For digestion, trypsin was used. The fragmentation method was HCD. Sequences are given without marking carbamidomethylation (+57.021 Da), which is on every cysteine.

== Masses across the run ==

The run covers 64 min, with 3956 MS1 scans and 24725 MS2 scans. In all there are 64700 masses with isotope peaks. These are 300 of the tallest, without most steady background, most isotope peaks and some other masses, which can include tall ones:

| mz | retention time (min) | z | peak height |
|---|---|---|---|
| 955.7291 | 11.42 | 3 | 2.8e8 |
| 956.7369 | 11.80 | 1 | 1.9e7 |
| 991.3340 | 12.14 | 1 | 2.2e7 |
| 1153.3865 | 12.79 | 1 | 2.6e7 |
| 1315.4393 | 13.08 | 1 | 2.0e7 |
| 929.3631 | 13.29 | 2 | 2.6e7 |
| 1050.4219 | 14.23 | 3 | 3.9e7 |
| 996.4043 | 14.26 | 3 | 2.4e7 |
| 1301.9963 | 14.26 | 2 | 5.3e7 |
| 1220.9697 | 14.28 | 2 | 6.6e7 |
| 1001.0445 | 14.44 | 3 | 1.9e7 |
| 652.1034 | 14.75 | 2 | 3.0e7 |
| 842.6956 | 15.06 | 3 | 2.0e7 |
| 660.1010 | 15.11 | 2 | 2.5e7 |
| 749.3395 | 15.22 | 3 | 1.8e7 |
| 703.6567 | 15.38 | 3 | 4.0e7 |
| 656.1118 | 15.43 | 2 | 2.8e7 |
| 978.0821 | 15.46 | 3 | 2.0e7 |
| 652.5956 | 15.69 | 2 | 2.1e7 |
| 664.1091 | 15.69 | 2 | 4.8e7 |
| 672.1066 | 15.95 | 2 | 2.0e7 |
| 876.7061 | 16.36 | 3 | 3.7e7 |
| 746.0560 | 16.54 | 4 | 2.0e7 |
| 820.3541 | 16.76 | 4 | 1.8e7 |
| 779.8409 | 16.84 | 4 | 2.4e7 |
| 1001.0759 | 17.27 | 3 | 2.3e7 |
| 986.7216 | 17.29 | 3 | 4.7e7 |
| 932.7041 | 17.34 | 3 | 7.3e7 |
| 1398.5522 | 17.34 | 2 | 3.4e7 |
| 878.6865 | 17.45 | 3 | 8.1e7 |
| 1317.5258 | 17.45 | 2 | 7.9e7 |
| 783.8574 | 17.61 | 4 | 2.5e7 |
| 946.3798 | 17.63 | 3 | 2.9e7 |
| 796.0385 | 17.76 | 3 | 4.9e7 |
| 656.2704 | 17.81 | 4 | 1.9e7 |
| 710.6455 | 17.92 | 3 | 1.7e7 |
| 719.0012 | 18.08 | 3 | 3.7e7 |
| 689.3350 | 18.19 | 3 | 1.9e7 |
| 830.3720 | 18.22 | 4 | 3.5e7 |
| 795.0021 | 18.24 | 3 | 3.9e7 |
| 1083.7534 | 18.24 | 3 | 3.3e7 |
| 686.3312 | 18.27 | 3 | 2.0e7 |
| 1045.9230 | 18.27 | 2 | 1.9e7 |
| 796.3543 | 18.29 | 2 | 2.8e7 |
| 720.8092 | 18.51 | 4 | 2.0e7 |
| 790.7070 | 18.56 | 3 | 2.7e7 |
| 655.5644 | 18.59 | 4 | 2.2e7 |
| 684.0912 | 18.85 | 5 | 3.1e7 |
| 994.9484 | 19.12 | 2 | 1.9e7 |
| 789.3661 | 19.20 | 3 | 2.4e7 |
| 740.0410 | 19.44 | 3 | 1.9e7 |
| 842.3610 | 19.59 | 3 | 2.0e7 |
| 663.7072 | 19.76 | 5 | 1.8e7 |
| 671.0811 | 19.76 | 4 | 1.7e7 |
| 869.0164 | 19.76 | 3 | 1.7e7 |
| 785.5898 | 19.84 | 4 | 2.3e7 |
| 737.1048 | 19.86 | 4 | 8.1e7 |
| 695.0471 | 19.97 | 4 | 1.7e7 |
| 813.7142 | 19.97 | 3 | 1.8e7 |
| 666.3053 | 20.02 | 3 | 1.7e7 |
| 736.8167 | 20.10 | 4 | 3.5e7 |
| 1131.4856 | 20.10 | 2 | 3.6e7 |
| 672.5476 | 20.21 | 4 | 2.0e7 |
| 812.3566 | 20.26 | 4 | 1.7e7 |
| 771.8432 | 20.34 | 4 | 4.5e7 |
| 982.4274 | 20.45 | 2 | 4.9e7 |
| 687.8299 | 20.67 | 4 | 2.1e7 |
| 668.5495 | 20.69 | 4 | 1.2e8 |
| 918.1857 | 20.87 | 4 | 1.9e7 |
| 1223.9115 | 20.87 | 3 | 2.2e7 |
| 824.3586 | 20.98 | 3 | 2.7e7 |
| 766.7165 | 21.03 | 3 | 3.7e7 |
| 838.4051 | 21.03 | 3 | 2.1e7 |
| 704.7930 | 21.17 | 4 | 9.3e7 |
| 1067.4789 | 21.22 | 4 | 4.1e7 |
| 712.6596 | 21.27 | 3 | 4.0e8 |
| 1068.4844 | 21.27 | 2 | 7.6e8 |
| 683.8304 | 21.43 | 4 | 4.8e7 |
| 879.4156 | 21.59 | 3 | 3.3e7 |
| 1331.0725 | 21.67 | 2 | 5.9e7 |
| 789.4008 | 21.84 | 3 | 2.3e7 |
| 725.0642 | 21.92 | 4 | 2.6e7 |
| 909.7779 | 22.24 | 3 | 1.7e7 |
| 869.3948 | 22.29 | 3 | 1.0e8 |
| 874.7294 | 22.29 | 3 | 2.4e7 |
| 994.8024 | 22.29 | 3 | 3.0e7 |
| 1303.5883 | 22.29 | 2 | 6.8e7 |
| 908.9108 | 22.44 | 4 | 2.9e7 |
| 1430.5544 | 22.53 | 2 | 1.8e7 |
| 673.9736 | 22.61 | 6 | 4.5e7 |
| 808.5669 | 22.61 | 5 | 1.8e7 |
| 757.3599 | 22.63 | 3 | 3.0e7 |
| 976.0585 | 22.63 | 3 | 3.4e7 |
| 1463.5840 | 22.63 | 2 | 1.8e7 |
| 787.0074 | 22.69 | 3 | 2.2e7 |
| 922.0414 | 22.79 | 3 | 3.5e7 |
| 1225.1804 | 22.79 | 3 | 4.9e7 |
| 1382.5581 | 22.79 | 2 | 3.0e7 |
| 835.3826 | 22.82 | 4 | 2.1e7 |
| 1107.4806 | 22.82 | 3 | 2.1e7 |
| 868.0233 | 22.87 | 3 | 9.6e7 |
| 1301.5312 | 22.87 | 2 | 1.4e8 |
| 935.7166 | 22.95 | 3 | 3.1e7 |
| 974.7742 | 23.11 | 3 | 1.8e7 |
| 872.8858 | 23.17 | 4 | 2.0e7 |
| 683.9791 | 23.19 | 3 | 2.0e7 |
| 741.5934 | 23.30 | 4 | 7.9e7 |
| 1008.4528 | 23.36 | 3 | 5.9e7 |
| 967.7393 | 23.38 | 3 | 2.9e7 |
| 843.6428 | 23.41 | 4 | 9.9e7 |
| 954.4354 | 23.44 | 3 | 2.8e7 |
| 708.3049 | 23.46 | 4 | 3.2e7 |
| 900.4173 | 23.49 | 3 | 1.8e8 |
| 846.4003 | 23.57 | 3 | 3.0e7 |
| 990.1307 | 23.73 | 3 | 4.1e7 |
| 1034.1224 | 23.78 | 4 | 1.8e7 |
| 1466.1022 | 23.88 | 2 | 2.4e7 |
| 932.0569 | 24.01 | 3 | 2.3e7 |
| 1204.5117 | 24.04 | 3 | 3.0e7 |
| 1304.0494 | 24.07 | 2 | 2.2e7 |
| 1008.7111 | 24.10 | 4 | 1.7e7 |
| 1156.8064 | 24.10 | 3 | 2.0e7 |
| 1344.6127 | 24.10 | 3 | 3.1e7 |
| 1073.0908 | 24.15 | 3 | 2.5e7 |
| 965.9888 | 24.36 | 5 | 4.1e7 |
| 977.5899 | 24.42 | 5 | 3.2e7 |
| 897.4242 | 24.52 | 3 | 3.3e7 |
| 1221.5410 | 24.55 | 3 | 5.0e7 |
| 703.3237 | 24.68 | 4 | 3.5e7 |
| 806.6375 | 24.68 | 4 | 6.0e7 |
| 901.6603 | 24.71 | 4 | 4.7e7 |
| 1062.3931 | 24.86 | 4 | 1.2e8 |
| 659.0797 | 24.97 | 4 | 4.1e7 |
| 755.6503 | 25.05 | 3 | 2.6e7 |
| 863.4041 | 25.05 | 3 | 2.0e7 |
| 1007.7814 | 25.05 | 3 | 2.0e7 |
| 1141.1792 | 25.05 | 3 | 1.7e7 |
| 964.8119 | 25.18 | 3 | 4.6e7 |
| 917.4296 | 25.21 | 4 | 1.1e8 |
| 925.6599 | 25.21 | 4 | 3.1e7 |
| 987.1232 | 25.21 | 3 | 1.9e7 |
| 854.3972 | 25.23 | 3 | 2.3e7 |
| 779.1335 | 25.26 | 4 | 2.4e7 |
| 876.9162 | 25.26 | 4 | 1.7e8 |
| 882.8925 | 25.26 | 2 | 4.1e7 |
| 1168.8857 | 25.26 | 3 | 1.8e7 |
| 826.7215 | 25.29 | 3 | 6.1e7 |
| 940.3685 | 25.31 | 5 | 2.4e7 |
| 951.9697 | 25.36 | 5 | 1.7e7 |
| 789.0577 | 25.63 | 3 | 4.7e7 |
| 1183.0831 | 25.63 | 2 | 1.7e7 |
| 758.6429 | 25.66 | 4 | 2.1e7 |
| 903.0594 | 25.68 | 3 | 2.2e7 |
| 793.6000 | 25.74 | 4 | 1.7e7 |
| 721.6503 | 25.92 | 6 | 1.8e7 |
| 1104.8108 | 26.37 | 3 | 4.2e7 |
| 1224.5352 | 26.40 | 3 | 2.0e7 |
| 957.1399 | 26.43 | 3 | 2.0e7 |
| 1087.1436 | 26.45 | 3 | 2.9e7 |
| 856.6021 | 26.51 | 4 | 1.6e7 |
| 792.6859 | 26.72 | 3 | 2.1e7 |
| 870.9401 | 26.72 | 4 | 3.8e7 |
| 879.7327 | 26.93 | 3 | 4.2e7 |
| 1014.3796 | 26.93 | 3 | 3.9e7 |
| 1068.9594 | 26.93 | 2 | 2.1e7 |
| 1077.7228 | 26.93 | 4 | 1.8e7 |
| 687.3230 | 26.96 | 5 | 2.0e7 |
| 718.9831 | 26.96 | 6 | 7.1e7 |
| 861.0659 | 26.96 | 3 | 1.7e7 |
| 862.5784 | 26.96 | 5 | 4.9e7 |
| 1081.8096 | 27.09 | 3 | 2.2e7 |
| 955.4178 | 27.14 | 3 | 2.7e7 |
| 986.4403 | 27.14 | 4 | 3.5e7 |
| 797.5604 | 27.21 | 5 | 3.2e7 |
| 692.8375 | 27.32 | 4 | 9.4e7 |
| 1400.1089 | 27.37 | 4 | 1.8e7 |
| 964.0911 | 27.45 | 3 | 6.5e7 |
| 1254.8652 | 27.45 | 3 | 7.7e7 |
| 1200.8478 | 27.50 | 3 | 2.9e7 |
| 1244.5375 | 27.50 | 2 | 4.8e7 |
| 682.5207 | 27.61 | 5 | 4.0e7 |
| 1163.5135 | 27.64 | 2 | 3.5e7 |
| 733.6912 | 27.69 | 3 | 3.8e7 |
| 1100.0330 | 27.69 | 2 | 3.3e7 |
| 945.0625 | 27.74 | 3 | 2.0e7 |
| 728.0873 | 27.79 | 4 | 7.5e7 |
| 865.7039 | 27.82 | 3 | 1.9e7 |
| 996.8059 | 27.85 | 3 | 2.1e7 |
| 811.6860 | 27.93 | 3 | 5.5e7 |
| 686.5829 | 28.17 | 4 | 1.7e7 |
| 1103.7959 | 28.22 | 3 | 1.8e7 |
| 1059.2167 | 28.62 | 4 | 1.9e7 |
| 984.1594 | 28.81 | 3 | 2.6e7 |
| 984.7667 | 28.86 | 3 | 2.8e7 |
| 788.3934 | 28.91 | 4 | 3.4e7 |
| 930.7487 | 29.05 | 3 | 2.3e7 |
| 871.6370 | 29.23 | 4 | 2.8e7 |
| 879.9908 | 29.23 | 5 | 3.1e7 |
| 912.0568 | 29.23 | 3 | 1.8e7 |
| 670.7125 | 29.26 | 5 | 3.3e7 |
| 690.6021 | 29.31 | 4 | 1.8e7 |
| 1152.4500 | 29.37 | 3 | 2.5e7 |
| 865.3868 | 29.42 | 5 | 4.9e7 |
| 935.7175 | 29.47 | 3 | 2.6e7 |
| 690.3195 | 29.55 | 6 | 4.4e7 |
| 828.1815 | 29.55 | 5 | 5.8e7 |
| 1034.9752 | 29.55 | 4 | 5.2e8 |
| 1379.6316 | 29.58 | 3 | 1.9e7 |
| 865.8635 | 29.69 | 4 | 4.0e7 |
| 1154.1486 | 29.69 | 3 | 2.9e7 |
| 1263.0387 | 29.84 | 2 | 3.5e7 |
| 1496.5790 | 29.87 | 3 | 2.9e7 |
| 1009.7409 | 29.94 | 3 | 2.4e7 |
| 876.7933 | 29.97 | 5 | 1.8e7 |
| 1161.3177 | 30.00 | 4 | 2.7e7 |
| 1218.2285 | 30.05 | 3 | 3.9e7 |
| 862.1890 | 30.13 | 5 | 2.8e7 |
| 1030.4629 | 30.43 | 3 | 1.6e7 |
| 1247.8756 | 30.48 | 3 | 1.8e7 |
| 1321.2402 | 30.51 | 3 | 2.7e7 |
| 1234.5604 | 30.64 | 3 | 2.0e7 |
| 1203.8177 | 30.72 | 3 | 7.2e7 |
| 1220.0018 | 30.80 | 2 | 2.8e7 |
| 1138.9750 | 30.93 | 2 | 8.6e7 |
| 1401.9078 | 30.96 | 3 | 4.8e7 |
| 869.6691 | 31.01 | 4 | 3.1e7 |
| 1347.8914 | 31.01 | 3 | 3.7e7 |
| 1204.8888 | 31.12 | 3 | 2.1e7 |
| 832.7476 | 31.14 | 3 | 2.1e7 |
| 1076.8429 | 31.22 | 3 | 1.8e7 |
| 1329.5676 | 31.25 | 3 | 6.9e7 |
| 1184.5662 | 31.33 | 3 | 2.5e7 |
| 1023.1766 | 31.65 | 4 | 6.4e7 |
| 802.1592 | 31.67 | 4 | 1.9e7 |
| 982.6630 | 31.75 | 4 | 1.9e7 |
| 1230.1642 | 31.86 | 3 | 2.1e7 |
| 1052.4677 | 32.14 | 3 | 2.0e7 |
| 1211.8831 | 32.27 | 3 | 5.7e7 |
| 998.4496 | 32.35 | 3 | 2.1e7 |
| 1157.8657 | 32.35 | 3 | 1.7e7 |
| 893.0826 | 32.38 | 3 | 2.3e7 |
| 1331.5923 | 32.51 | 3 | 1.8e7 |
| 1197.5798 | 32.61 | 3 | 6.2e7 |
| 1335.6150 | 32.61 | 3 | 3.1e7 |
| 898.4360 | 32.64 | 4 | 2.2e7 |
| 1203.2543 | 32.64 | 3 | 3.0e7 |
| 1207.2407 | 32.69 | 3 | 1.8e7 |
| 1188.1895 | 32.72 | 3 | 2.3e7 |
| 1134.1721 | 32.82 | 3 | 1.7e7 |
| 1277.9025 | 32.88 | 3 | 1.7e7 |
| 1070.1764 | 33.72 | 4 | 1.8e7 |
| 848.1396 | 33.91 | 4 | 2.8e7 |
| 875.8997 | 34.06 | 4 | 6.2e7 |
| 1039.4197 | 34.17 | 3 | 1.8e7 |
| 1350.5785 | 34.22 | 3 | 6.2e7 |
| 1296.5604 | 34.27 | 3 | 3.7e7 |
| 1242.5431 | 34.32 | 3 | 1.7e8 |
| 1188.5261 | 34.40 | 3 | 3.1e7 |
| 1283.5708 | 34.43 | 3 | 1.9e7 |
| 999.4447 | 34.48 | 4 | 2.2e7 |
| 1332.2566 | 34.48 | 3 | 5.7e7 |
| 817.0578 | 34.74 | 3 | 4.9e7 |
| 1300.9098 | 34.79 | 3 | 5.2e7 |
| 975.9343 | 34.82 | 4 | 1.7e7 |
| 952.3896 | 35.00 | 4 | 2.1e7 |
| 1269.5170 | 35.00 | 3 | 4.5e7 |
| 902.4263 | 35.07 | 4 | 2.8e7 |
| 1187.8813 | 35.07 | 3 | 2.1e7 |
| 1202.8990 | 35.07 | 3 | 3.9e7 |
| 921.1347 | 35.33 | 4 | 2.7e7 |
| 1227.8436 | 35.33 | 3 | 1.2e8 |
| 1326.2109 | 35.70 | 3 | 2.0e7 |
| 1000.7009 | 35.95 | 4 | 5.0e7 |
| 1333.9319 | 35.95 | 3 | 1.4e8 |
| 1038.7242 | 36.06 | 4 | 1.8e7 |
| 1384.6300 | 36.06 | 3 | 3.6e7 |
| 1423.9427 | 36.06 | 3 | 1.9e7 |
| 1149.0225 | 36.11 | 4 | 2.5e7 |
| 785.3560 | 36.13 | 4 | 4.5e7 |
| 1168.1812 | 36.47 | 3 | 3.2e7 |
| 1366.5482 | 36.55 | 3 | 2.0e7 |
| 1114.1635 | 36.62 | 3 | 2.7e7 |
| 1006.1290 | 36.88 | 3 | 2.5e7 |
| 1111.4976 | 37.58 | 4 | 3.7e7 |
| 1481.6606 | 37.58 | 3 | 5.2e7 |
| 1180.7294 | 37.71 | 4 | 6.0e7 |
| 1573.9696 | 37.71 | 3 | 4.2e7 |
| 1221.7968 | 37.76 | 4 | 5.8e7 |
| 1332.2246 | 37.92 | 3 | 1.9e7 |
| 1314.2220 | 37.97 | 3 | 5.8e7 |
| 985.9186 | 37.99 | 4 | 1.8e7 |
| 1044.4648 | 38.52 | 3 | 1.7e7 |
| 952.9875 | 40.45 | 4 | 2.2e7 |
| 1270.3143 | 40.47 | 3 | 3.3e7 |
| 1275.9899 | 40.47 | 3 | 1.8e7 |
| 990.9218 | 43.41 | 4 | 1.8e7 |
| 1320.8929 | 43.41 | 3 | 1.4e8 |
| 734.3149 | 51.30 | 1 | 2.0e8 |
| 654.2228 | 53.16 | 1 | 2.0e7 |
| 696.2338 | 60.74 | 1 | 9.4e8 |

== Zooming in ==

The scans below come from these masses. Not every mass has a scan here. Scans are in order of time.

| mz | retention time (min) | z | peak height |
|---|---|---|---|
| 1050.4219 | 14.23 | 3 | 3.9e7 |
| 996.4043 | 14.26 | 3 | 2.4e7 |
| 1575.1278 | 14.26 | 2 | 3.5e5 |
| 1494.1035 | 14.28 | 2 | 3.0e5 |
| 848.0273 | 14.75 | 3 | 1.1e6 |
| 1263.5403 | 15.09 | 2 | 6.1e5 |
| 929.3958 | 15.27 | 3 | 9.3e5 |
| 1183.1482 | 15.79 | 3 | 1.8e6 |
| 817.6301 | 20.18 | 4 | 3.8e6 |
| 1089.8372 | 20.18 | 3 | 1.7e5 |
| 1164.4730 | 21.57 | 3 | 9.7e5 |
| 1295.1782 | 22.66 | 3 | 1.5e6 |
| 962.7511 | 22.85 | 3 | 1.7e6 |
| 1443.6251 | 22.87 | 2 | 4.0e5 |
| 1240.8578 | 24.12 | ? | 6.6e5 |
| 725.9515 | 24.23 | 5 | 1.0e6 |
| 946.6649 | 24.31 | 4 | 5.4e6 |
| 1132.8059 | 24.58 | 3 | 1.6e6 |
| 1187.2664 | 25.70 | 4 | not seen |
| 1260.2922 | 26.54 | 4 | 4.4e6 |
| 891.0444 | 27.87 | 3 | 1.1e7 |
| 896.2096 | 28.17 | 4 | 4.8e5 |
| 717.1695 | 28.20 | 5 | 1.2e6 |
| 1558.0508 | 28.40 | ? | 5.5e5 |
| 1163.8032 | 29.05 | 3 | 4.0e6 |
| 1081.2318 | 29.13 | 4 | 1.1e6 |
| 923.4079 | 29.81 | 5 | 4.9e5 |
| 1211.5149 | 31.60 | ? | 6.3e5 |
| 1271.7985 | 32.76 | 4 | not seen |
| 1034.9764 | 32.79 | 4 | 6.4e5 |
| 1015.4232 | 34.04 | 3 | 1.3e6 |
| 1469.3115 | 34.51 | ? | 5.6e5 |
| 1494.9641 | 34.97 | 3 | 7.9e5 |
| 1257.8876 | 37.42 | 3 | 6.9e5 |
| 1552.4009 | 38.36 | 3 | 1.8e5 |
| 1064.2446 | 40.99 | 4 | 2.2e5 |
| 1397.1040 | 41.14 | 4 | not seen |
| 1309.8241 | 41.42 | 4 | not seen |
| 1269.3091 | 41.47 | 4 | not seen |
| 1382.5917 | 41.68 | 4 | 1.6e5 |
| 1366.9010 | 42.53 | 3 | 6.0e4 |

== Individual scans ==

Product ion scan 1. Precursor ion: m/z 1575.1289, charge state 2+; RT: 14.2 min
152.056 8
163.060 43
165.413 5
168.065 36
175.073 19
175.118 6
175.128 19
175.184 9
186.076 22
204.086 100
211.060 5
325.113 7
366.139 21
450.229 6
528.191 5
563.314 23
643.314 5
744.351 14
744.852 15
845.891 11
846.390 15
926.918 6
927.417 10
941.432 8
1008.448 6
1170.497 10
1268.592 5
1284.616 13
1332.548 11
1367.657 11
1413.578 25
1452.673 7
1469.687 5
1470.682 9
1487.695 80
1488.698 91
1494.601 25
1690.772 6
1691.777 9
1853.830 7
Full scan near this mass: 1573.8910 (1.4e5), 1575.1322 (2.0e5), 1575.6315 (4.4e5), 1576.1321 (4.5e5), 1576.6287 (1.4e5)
Peak labels:
168.065  HexNAc-2H2O oxonium
175.073  internal-SS
175.118  y1
186.076  HexNAc-H2O oxonium
204.086  HexNAc oxonium
366.139  HexHexNAc oxonium
450.229  y4
528.191  Hex2HexNAc oxonium
563.314  y5
744.351  Y1++
744.852  Y1++ iso1
845.891  Y2++
846.390  Y2++ iso1
926.918  Y3++
927.417  Y3++ iso1
1284.616  Y0
1487.695  Y1
1488.698  Y1 iso1
1690.772  Y2
1691.777  Y2 iso1
Ranked matches:
1) YKN(HexNAc2Hex9)NSDISSTR, probability 90%

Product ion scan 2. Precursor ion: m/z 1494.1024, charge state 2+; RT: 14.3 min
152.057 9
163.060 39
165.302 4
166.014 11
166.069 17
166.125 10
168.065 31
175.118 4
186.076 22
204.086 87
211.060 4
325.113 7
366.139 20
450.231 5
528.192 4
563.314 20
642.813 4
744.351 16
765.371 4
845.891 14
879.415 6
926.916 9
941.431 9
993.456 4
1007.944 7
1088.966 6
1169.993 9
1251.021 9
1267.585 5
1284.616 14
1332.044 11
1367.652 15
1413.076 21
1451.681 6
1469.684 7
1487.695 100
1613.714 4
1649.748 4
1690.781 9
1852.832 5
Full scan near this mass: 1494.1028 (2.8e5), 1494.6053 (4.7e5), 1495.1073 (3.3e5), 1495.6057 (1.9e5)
Peak labels:
168.065  HexNAc-2H2O oxonium
175.118  y1
186.076  HexNAc-H2O oxonium
204.086  HexNAc oxonium
366.139  HexHexNAc oxonium
450.231  y4
528.192  Hex2HexNAc oxonium
563.314  y5
642.813  Y0++
744.351  Y1++
765.371  y7
845.891  Y2++
879.415  y8
926.916  Y3++
993.456  y9
1007.944  Y4++
1088.966  Y5++
1284.616  Y0
1487.695  Y1
1690.781  Y2
1852.832  Y3
Ranked matches:
1) YKN(HexNAc2Hex8)NSDISSTR, probability 90%

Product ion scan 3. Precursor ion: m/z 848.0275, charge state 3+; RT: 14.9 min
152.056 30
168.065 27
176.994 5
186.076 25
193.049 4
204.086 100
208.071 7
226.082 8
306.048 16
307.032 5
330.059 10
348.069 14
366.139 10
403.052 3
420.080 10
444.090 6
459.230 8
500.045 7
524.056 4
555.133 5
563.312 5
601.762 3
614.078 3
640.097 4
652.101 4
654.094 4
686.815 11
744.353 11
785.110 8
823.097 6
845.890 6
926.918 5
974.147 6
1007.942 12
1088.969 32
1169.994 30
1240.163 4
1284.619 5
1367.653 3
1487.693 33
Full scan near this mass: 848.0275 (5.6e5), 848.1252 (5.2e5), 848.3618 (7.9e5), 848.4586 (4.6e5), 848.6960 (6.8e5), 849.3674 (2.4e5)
Peak labels: none made
Ranked matches: none found

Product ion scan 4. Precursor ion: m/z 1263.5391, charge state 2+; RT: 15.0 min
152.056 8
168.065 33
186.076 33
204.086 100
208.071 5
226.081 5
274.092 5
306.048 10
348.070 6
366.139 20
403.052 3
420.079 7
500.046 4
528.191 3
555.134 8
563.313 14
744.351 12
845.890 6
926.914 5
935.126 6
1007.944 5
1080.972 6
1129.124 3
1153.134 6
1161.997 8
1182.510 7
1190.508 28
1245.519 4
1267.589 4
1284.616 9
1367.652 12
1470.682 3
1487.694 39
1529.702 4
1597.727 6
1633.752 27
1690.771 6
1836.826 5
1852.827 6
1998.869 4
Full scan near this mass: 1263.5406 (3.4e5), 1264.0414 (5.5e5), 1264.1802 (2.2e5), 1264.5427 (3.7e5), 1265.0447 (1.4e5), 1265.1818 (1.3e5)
Peak labels: none made
Ranked matches: not identified

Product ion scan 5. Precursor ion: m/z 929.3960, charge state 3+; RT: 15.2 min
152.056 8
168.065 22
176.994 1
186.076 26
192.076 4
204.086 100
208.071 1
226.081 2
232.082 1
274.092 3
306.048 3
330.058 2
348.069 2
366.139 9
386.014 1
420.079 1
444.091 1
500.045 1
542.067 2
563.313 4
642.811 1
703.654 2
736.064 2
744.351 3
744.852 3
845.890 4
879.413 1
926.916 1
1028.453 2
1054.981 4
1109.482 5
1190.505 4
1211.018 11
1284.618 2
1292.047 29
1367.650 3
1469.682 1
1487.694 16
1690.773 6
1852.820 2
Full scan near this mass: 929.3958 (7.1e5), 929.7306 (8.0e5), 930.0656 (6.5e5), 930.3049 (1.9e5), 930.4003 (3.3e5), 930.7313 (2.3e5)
Peak labels:
168.065  HexNAc-2H2O oxonium
186.076  HexNAc-H2O oxonium
204.086  HexNAc oxonium
366.139  HexHexNAc oxonium
563.313  y5
642.811  Y0++
744.351  Y1++
744.852  Y1++ iso1
845.890  Y2++
879.413  y8
926.916  Y3++
1284.618  Y0
1487.694  Y1
1690.773  Y2
1852.820  Y3
Ranked matches:
1) YKN(HexNAc5Hex3)NSDISSTR, probability 90%

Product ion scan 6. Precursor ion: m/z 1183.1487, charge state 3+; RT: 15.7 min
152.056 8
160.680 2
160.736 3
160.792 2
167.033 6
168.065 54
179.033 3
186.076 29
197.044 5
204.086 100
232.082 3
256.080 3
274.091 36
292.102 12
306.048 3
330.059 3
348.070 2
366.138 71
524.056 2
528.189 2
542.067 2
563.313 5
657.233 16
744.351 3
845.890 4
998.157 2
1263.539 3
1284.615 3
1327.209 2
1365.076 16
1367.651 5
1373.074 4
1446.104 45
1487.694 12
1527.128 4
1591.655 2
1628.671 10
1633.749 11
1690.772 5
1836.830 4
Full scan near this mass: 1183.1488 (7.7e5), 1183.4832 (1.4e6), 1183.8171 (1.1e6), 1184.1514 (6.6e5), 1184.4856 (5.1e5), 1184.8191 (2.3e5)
Peak labels: none made
Ranked matches: unidentified

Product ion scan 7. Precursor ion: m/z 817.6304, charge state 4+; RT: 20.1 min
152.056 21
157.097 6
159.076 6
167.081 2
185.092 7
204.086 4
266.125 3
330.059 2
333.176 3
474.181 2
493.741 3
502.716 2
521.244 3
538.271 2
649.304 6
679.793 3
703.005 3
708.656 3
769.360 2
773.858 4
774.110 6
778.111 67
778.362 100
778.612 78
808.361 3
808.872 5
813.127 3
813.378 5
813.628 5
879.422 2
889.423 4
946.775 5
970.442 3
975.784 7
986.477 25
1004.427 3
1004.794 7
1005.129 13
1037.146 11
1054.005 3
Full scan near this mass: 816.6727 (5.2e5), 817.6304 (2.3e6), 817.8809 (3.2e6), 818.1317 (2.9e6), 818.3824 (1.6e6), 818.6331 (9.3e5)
Peak labels:
159.076  b2
266.125  internal-GAH
333.176  y3
474.181  internal-PSSSD
493.741  y9++
521.244  internal-PASGAH
769.360  y15++
778.111  y31++++
778.362  y31++++ iso1
778.612  y31++++ iso2
808.361  b17-H2O++
813.127  precursor-H2O++++
813.378  precursor-NH3++++
813.628  precursor-NH3++++ iso1
879.422  y26+++
889.423  y8
946.775  y28+++
975.784  y29+++
986.477  y9
1004.794  y30+++
1005.129  y30+++ iso1
1037.146  y31+++
Ranked matches:
1) SAPSSSDSATRDPSTSVPASGAHQPPQTTEGEK, probability 90%

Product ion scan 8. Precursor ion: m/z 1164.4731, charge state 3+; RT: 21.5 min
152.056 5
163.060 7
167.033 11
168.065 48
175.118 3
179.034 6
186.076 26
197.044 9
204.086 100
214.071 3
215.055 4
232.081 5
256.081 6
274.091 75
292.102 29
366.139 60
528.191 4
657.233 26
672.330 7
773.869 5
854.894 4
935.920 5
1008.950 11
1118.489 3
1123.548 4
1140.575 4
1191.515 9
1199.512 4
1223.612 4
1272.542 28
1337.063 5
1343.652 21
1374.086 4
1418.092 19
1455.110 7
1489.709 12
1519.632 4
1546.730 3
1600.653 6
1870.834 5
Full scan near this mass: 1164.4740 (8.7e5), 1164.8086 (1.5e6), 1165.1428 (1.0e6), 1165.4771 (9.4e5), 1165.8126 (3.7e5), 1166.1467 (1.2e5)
Peak labels: none made
Ranked matches: not identified

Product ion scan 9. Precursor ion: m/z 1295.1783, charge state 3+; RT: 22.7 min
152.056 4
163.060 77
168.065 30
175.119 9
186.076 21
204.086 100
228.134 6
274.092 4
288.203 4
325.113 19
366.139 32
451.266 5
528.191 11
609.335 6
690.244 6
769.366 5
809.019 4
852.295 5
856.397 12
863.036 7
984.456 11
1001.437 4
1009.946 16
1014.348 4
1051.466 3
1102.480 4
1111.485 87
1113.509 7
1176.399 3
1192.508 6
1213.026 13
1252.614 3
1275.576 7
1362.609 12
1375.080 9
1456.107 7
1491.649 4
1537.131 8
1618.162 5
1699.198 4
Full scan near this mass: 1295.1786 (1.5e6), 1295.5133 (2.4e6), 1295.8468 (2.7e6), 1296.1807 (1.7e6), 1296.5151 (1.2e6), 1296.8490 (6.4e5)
Peak labels:
168.065  HexNAc-2H2O oxonium
175.119  y1
186.076  HexNAc-H2O oxonium
204.086  HexNAc oxonium
228.134  b2
288.203  y2
366.139  HexHexNAc oxonium
451.266  y3
528.191  Hex2HexNAc oxonium
609.335  y5
769.366  y6
809.019  Y2+++
856.397  y7
863.036  Y3+++
984.456  y8
1009.946  Y0++
1111.485  Y1++
1213.026  Y2++
1275.576  y10
1362.609  y11
1375.080  Y4++
1456.107  Y5++
1491.649  y12
Ranked matches:
1) VQEGNESYQQSCGTYLR, glycosylated (about 1865 Da of glycan, composition uncertain), probability 90%

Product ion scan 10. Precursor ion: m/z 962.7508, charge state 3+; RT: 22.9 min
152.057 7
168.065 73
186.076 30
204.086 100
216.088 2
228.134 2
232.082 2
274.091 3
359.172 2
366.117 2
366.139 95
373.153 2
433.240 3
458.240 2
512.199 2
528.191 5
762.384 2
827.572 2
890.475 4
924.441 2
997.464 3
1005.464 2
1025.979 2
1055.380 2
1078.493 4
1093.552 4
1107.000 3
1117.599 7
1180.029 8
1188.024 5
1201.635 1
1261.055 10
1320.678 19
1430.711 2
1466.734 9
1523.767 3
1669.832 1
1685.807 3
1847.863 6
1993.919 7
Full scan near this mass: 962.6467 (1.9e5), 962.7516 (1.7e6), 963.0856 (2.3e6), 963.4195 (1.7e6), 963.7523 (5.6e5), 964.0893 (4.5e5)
Peak labels:
168.065  HexNAc-2H2O oxonium
186.076  HexNAc-H2O oxonium
204.086  HexNAc oxonium
228.134  b2
359.172  internal-PFN
366.139  HexHexNAc oxonium
433.240  y4
458.240  internal-PFNV
512.199  HexHexNAcFuc oxonium
528.191  Hex2HexNAc oxonium
762.384  Y2++
890.475  y8
924.441  Y4++
1005.464  Y5++
1117.599  Y0
1320.678  Y1
1466.734  Y1+Fuc
1523.767  Y2
1669.832  Y2+Fuc
1685.807  Y3
1847.863  Y4
Ranked matches:
1) VQPFNVTQGK carrying about 1769 Da of N-glycan of unsettled composition, probability 90%

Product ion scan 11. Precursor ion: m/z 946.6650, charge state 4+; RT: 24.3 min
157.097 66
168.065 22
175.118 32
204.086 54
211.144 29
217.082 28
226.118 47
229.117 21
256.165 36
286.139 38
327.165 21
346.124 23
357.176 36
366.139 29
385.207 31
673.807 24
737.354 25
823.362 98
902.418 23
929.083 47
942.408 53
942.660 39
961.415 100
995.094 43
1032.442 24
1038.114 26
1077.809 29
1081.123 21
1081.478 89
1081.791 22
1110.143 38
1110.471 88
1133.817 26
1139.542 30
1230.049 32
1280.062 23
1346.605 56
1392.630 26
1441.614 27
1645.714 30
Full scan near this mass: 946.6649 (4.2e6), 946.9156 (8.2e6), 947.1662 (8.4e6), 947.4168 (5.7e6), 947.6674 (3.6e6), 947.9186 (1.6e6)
Peak labels:
157.097  b2
175.118  y1
217.082  internal-SE
226.118  y3++
229.117  internal-VE
256.165  b3
286.139  internal-GVE
327.165  internal-TPQ
346.124  internal-SEE
357.176  internal-GVEA
385.207  b4
673.807  y11++
737.354  y6
823.362  y14++
902.418  b9
942.408  b18++
961.415  y26+++
995.094  y27+++
1038.114  y28+++
1081.123  y29+++
1081.478  y9
1110.143  y30+++
1110.471  y30+++ iso1
1133.817  y31+++
1280.062  y24-H3PO4++
1346.605  y11
1392.630  y26-H3PO4++
1441.614  y26++
1645.714  y14
Ranked matches:
1) VGVEASEETPQTS(ph)SSSARPGTPSDHQSQEASQFER, probability 20%
2) VGVEASEETPQTSS(ph)SSARPGTPSDHQSQEASQFER, probability 20%
3) VGVEASEETPQTSSS(ph)SARPGTPSDHQSQEASQFER, probability 20%
4) VGVEASEETPQTSSSS(ph)ARPGTPSDHQSQEASQFER, probability 15%
5) something unlisted, probability 25%

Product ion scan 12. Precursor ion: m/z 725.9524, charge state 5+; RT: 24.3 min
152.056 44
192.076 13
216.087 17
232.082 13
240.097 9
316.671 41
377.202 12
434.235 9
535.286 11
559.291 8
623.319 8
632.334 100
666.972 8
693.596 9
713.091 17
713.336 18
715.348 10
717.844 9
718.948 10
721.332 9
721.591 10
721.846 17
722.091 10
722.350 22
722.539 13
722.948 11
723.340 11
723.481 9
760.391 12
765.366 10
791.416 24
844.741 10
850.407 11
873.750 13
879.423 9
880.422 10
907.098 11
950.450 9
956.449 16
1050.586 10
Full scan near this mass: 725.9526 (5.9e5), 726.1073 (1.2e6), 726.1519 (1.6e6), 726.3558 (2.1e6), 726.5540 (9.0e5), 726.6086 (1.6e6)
Peak labels:
316.671  y6++
434.235  y4
535.286  y5
559.291  b11++
623.319  b12++
632.334  y6
722.350  precursor-H2O^5
722.539  precursor-NH3^5
723.340  y14-H2O++
760.391  y7
765.366  b21+++
791.416  b7
850.407  b24+++
879.423  b25+++
Ranked matches:
1) TTRPTPHPTGAQTQTTFTTHMPSASTEQPTATSR, probability 90%

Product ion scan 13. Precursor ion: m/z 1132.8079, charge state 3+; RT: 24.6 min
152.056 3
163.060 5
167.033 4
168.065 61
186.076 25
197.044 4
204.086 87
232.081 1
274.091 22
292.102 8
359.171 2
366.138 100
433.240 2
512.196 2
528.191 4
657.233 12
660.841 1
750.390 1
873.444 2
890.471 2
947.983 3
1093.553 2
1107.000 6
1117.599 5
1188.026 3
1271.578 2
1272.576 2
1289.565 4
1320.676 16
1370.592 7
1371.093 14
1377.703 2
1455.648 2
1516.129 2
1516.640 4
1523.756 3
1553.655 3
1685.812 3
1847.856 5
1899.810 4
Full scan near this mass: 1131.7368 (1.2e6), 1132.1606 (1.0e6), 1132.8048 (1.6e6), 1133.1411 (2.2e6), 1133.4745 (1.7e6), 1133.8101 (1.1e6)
Peak labels:
168.065  HexNAc-2H2O oxonium
186.076  HexNAc-H2O oxonium
204.086  HexNAc oxonium
274.091  NeuAc-H2O oxonium
292.102  NeuAc oxonium
359.171  internal-PFN
366.138  HexHexNAc oxonium
433.240  y4
528.191  Hex2HexNAc oxonium
657.233  HexHexNAcNeuAc oxonium
660.841  Y1++
873.444  y8-NH3
890.471  y8
1117.599  Y0
1320.676  Y1
1523.756  Y2
1685.812  Y3
1847.856  Y4
Ranked matches:
1) VQPFNVTQGK, glycosylated (about 2279 Da of glycan, composition uncertain), probability 90%

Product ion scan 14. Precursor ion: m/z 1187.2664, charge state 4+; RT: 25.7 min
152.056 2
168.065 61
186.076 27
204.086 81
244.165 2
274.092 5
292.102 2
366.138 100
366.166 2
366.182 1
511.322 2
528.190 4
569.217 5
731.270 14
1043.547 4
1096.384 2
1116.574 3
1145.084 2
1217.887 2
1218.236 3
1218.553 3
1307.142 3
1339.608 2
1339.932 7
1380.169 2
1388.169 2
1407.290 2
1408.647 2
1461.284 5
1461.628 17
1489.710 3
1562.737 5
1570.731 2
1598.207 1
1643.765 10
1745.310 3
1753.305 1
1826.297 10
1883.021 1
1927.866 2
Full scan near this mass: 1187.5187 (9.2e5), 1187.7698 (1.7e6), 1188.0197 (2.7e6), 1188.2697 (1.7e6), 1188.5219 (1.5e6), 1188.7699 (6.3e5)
Peak labels: none made
Ranked matches: unassigned

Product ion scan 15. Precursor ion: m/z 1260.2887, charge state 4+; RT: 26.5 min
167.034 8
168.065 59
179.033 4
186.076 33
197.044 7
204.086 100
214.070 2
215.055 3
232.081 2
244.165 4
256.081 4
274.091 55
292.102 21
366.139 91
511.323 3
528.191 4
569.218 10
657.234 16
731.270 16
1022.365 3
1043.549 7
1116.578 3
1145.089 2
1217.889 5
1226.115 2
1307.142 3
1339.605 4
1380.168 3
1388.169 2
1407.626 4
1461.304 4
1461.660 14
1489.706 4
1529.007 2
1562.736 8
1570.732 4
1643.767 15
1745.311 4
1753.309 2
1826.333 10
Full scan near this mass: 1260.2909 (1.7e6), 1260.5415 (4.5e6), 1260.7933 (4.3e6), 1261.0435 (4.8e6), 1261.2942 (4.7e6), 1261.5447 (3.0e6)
Peak labels: none made
Ranked matches: no confident match

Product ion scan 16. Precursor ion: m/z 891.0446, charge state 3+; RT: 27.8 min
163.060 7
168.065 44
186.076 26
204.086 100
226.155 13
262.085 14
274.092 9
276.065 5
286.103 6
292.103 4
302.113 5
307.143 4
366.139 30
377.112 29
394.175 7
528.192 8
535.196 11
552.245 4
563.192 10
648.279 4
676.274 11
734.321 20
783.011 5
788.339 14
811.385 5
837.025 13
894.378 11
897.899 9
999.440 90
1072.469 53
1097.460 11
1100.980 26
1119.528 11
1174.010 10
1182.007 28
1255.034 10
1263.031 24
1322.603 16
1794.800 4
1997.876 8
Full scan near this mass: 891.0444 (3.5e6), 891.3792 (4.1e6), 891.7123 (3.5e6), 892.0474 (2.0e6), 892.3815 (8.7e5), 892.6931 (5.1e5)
Peak labels:
168.065  HexNAc-2H2O oxonium
186.076  HexNAc-H2O oxonium
204.086  HexNAc oxonium
226.155  internal-PK
262.085  b2
276.065  internal-CD
302.113  internal-DW
307.143  y2
366.139  HexHexNAc oxonium
377.112  b3
394.175  y3
528.192  Hex2HexNAc oxonium
535.196  a4
552.245  y5
563.192  b4
648.279  a5
676.274  b5
734.321  Y2+++
783.011  Y2+Fuc+++
788.339  Y3+++
894.378  y8
897.899  Y0++
999.440  Y1++
1072.469  Y1+Fuc++
1100.980  Y2++
1119.528  y10
1174.010  Y2+Fuc++
1182.007  Y3++
1263.031  Y4++
1794.800  Y0
1997.876  Y1
Ranked matches:
1) TCDWLPKPNMSASCK, glycosylated (about 876 Da of glycan, composition uncertain), probability 90%

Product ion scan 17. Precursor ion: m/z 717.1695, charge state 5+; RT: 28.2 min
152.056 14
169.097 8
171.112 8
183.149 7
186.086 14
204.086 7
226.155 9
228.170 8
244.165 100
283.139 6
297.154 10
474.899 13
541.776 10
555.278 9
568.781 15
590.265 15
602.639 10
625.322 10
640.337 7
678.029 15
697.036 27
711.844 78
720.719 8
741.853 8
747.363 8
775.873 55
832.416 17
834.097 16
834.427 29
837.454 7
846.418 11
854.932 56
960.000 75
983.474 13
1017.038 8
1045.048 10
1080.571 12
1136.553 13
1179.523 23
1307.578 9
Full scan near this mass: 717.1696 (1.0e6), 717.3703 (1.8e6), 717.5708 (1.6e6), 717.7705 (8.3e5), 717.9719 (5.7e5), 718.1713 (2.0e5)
Peak labels:
169.097  internal-PA
171.112  internal-IG
186.086  internal-AN
226.155  y2-H2O
228.170  b2
244.165  y2
283.139  internal-PAN
297.154  internal-PAQ
474.899  y13+++
541.776  b10++
555.278  y16+++
602.639  b18+++
625.322  y18+++
640.337  b19+++
678.029  b20+++
697.036  b21+++
711.844  y13++
720.719  b22+++
747.363  y14++
775.873  y15++
832.416  y16++
834.097  y25+++
834.427  y25+++ iso1
846.418  b17-NH3++
854.932  b17++
960.000  b19++
983.474  b9
1045.048  b21++
1080.571  b22++
Ranked matches:
1) KVPAQESQDVSGSRPAAPLIGAPANSEDTHLVDPK, probability 90%

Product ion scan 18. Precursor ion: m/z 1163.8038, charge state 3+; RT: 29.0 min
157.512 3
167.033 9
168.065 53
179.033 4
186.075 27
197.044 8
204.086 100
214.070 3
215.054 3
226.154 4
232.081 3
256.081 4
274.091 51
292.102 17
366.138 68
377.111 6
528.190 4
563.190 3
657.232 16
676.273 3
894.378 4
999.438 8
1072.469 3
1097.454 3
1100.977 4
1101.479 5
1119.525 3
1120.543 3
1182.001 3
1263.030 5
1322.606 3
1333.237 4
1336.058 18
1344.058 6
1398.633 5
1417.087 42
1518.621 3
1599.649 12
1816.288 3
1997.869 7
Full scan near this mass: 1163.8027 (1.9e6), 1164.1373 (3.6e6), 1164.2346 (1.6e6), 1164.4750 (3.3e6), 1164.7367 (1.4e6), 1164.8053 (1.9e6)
Peak labels:
168.065  HexNAc-2H2O oxonium
186.075  HexNAc-H2O oxonium
204.086  HexNAc oxonium
226.154  internal-PK
274.091  NeuAc-H2O oxonium
292.102  NeuAc oxonium
366.138  HexHexNAc oxonium
377.111  b3
528.190  Hex2HexNAc oxonium
563.190  b4
657.232  HexHexNAcNeuAc oxonium
676.273  b5
894.378  y8
999.438  Y1++
1072.469  Y1+Fuc++
1100.977  Y2++
1101.479  Y2++ iso1
1119.525  y10
1182.001  Y3++
1263.030  Y4++
1344.058  Y5++
1997.869  Y1
Ranked matches:
1) TCDWLPKPN(HexNAc3Hex4Fuc1NeuAc1)MSASCK, probability 90%

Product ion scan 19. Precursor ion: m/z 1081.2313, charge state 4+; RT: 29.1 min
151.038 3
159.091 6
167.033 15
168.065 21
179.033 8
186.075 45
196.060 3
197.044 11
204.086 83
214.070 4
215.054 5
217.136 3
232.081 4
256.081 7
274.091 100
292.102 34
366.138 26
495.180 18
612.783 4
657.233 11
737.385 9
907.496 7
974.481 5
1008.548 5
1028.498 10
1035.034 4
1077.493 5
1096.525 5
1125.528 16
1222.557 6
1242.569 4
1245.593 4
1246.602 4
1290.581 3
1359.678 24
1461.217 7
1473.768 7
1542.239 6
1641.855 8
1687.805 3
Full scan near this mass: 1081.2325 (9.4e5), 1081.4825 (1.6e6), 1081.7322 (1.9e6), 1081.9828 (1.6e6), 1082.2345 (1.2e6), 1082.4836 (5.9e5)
Peak labels: none made
Ranked matches: unassigned

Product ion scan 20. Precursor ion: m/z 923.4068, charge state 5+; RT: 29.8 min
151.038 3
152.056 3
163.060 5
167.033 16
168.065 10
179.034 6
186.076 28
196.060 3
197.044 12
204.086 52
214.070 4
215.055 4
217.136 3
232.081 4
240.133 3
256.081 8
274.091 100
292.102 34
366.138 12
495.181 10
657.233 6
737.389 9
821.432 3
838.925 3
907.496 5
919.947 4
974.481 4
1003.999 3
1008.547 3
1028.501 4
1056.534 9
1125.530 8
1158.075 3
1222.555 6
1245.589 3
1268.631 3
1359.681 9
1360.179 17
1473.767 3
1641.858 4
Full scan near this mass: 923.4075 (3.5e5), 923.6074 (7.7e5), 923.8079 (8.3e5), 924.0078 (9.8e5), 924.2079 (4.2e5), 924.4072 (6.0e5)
Peak labels: none made
Ranked matches: none found

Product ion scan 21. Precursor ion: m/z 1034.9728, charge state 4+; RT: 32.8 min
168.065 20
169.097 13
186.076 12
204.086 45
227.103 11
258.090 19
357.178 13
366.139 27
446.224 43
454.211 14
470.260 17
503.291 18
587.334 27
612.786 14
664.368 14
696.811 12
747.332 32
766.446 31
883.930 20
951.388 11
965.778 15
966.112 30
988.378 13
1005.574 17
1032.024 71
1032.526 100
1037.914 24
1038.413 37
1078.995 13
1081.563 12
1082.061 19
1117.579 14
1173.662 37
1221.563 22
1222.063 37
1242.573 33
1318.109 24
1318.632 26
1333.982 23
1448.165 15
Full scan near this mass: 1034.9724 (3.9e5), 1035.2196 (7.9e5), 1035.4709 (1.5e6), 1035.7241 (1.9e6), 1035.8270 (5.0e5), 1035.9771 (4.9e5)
Peak labels:
664.368  y6
988.378  b17++
1032.024  y19++
1032.526  y19++ iso1
1037.914  b18++
1038.413  b18++ iso1
1081.563  y20++
1082.061  y20++ iso1
Ranked matches:
1) REEEEEEEEEAEAGEEAVPEEEGPTVVLNPHPSLGYK, probability 60%
2) something unlisted, probability 40%

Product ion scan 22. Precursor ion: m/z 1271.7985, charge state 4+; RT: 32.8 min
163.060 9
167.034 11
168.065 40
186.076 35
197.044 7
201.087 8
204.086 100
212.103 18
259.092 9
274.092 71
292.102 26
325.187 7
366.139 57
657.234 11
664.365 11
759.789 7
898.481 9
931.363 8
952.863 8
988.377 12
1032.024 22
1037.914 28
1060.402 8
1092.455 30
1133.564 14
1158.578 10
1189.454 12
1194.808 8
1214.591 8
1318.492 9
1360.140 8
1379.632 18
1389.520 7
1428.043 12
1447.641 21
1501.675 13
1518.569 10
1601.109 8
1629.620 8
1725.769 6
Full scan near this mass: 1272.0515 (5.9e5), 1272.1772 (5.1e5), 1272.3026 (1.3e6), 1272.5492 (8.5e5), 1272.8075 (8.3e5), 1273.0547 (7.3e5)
Peak labels: none made
Ranked matches: none found

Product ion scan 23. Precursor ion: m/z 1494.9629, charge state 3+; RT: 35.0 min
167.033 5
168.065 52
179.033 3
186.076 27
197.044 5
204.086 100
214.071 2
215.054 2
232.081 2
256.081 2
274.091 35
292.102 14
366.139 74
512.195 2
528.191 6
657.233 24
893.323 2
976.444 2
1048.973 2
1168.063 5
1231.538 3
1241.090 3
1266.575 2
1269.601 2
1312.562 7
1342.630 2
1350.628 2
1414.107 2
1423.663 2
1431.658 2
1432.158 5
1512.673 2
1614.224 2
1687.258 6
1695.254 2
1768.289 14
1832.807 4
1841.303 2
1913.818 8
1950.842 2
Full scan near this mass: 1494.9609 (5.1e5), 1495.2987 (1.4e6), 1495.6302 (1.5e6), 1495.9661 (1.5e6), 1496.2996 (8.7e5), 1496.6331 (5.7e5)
Peak labels: none made
Ranked matches: no reliable match

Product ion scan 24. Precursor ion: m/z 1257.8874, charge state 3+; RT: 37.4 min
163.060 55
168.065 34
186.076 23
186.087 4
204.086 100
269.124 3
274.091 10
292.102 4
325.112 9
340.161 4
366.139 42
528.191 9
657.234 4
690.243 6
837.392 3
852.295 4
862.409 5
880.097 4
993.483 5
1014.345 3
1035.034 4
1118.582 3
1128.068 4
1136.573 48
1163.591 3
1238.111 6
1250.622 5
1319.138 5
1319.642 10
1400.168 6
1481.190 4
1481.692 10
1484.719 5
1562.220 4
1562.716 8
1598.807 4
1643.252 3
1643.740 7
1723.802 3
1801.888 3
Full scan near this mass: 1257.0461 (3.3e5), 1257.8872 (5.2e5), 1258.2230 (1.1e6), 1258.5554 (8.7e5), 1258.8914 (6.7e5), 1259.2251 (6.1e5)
Peak labels: none made
Ranked matches: none found

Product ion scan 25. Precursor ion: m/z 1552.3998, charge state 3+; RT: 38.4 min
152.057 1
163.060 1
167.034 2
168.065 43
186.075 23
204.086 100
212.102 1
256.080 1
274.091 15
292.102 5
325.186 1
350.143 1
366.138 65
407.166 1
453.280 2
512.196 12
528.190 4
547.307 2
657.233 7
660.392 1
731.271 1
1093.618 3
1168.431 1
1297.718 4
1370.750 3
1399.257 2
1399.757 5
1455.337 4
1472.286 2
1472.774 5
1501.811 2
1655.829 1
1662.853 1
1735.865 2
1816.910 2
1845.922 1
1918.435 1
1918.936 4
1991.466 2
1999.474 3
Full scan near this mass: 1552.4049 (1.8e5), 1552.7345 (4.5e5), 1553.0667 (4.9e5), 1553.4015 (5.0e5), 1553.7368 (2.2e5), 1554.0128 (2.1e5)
Peak labels: none made
Ranked matches: no peptide assigned

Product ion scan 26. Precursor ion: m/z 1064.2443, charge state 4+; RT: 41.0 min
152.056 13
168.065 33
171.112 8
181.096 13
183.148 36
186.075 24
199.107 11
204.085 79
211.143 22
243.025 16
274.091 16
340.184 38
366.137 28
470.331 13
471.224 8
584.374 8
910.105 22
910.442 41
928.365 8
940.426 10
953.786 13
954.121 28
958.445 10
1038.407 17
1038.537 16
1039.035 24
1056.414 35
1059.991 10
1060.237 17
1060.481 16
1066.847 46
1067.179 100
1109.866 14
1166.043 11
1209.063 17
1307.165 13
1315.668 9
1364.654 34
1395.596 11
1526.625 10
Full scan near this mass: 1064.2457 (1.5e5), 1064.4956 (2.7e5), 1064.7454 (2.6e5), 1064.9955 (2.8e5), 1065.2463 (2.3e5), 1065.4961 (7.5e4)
Peak labels:
340.184  internal-PIE
470.331  y4
471.224  internal-PIEM
584.374  y5
910.105  y25+++
910.442  y25+++ iso1
928.365  b9
953.786  y26+++
954.121  y26+++ iso1
958.445  b10-H3PO4
1038.407  b10-H2O
1038.537  y19++
1039.035  y19++ iso1
1056.414  b10
1059.991  precursor-NH3++++
1060.237  precursor-NH3++++ iso1
1060.481  precursor-NH3++++ iso2
1066.847  y29+++
1067.179  y29+++ iso1
1209.063  y22++
1315.668  y25-H3PO4++
1364.654  y25++
1395.596  b13
1526.625  b14
Ranked matches:
1) SSS(ph)PTSSLTQPIEMPTLSSS(ph)PTEERPTVGPGQQDNPLLK, probability 15%
2) S(ph)SSPTSSLTQPIEMPTLSSS(ph)PTEERPTVGPGQQDNPLLK, probability 10%
3) something unlisted, probability 75%

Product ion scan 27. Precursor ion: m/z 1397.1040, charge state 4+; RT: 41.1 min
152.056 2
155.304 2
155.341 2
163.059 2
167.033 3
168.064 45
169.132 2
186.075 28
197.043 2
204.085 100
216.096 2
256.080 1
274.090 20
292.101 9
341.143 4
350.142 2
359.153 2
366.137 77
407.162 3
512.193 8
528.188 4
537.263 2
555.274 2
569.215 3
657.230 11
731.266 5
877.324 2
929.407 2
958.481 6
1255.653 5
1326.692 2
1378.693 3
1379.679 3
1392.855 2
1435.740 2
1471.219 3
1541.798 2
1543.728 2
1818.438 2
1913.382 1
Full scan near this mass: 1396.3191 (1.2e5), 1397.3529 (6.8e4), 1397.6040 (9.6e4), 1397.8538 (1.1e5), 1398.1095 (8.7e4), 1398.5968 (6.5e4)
Peak labels: none made
Ranked matches: no reliable match

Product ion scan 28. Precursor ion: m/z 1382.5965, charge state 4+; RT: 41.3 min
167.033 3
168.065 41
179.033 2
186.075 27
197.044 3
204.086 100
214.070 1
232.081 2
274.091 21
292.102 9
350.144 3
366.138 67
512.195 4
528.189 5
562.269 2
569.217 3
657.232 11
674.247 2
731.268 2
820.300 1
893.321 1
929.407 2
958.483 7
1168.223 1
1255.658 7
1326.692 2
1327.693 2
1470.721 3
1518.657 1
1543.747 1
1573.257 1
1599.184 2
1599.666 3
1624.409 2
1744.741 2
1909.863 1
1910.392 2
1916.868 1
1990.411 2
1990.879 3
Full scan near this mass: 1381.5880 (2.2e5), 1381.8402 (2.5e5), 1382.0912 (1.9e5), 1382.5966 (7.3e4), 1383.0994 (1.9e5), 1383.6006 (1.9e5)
Peak labels:
168.065  HexNAc-2H2O oxonium
186.075  HexNAc-H2O oxonium
204.086  HexNAc oxonium
274.091  NeuAc-H2O oxonium
292.102  NeuAc oxonium
366.138  HexHexNAc oxonium
512.195  HexHexNAcFuc oxonium
528.189  Hex2HexNAc oxonium
562.269  y5
657.232  HexHexNAcNeuAc oxonium
929.407  b8
958.483  y8
1255.658  y11
1326.692  y12
1327.693  y12 iso1
1470.721  Y1++
1543.747  Y1+Fuc++
Ranked matches:
1) NPNNDQVFPN(HexNAc6Hex7Fuc1NeuAc1)GTLAPSIPIWGGSWR, probability 90%

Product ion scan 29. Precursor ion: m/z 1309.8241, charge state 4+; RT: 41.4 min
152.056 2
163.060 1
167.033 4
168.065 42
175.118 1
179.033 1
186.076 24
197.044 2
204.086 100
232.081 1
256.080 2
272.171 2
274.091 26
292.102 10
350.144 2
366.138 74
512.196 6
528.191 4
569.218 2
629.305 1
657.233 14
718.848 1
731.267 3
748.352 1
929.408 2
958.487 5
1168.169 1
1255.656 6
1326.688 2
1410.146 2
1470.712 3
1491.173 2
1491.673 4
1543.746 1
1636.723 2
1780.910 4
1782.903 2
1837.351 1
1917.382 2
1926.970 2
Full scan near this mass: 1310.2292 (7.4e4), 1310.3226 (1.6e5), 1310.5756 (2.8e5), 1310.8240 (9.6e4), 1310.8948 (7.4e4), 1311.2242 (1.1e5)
Peak labels:
168.065  HexNAc-2H2O oxonium
175.118  y1
186.076  HexNAc-H2O oxonium
204.086  HexNAc oxonium
366.138  HexHexNAc oxonium
512.196  HexHexNAcFuc oxonium
528.191  Hex2HexNAc oxonium
748.352  y6
929.408  b8
958.487  y8
1255.656  y11
1326.688  y12
1470.712  Y1++
1543.746  Y1+Fuc++
Ranked matches:
1) NPNNDQVFPNGTLAPSIPIWGGSWR plus an N-glycan near 2499 Da; its composition is open, probability 90%

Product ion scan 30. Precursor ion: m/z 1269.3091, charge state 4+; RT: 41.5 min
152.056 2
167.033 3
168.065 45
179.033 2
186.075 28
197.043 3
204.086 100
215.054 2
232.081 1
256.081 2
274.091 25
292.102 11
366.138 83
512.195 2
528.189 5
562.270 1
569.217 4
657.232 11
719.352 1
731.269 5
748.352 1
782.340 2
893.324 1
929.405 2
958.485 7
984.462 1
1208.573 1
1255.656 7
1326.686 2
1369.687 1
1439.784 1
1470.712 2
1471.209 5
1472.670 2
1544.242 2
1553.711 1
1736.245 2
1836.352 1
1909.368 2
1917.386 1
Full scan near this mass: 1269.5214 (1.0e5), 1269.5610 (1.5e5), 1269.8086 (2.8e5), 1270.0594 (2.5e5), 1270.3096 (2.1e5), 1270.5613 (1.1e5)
Peak labels: none made
Ranked matches: unidentified

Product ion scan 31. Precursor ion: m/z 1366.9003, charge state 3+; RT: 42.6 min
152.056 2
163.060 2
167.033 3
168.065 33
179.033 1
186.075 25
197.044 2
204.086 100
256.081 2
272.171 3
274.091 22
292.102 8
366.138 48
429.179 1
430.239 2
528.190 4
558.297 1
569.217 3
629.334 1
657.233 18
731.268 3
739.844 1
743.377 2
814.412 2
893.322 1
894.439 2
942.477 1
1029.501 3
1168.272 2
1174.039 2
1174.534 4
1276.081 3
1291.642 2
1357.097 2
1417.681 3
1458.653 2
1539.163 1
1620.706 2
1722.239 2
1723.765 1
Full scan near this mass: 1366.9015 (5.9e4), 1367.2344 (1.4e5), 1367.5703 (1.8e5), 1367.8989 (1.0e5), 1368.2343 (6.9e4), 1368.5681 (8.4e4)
Peak labels: none made
Ranked matches: no confident match

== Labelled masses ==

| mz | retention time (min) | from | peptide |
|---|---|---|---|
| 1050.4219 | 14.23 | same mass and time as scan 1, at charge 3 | YKN(HexNAc2Hex9)NSDISSTR |
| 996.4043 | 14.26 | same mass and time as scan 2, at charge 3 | YKN(HexNAc2Hex8)NSDISSTR |
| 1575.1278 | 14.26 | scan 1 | YKN(HexNAc2Hex9)NSDISSTR |
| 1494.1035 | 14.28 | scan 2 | YKN(HexNAc2Hex8)NSDISSTR |
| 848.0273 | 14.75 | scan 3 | no label |
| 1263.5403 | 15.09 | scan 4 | no label |
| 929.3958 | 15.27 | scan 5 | YKN(HexNAc5Hex3)NSDISSTR |
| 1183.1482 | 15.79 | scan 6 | no label |
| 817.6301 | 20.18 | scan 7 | SAPSSSDSATRDPSTSVPASGAHQPPQTTEGEK |
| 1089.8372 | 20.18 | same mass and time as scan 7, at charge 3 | SAPSSSDSATRDPSTSVPASGAHQPPQTTEGEK |
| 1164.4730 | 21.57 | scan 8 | no label |
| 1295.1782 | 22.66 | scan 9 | VQEGNESYQQSCGTYLR plus an N-glycan near 1865 Da; its composition is open |
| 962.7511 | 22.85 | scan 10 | VQPFNVTQGK plus an N-glycan near 1769 Da; its composition is open |
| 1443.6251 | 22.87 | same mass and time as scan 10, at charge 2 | VQPFNVTQGK plus an N-glycan near 1769 Da; its composition is open |
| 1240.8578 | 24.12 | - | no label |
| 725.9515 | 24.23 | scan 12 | TTRPTPHPTGAQTQTTFTTHMPSASTEQPTATSR |
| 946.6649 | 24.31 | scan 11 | VGVEASEETPQTS(ph)SSSARPGTPSDHQSQEASQFER (only a guess) |
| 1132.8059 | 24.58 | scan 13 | VQPFNVTQGK with an N-glycan of about 2279 Da, composition not settled |
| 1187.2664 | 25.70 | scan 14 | no label |
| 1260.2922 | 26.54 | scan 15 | no label |
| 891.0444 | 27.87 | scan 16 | TCDWLPKPNMSASCK carrying about 876 Da of N-glycan of unsettled composition |
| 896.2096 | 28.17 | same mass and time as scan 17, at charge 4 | KVPAQESQDVSGSRPAAPLIGAPANSEDTHLVDPK |
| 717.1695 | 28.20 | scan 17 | KVPAQESQDVSGSRPAAPLIGAPANSEDTHLVDPK |
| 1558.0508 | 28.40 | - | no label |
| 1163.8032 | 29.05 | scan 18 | TCDWLPKPN(HexNAc3Hex4Fuc1NeuAc1)MSASCK |
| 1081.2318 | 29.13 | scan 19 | no label |
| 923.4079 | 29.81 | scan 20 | no label |
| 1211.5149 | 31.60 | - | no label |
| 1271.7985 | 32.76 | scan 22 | no label |
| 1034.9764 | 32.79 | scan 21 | REEEEEEEEEAEAGEEAVPEEEGPTVVLNPHPSLGYK (uncertain) |
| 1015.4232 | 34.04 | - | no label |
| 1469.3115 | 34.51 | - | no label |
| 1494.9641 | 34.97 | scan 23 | no label |
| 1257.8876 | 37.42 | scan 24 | no label |
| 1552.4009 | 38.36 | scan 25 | no label |
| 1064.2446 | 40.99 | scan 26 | SSS(ph)PTSSLTQPIEMPTLSSS(ph)PTEERPTVGPGQQDNPLLK (only a guess) |
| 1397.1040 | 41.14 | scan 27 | no label |
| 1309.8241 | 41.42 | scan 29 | NPNNDQVFPNGTLAPSIPIWGGSWR carrying about 2499 Da of N-glycan of unsettled composition |
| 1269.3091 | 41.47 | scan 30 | no label |
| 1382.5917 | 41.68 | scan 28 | NPNNDQVFPN(HexNAc6Hex7Fuc1NeuAc1)GTLAPSIPIWGGSWR |
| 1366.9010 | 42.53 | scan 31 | no label |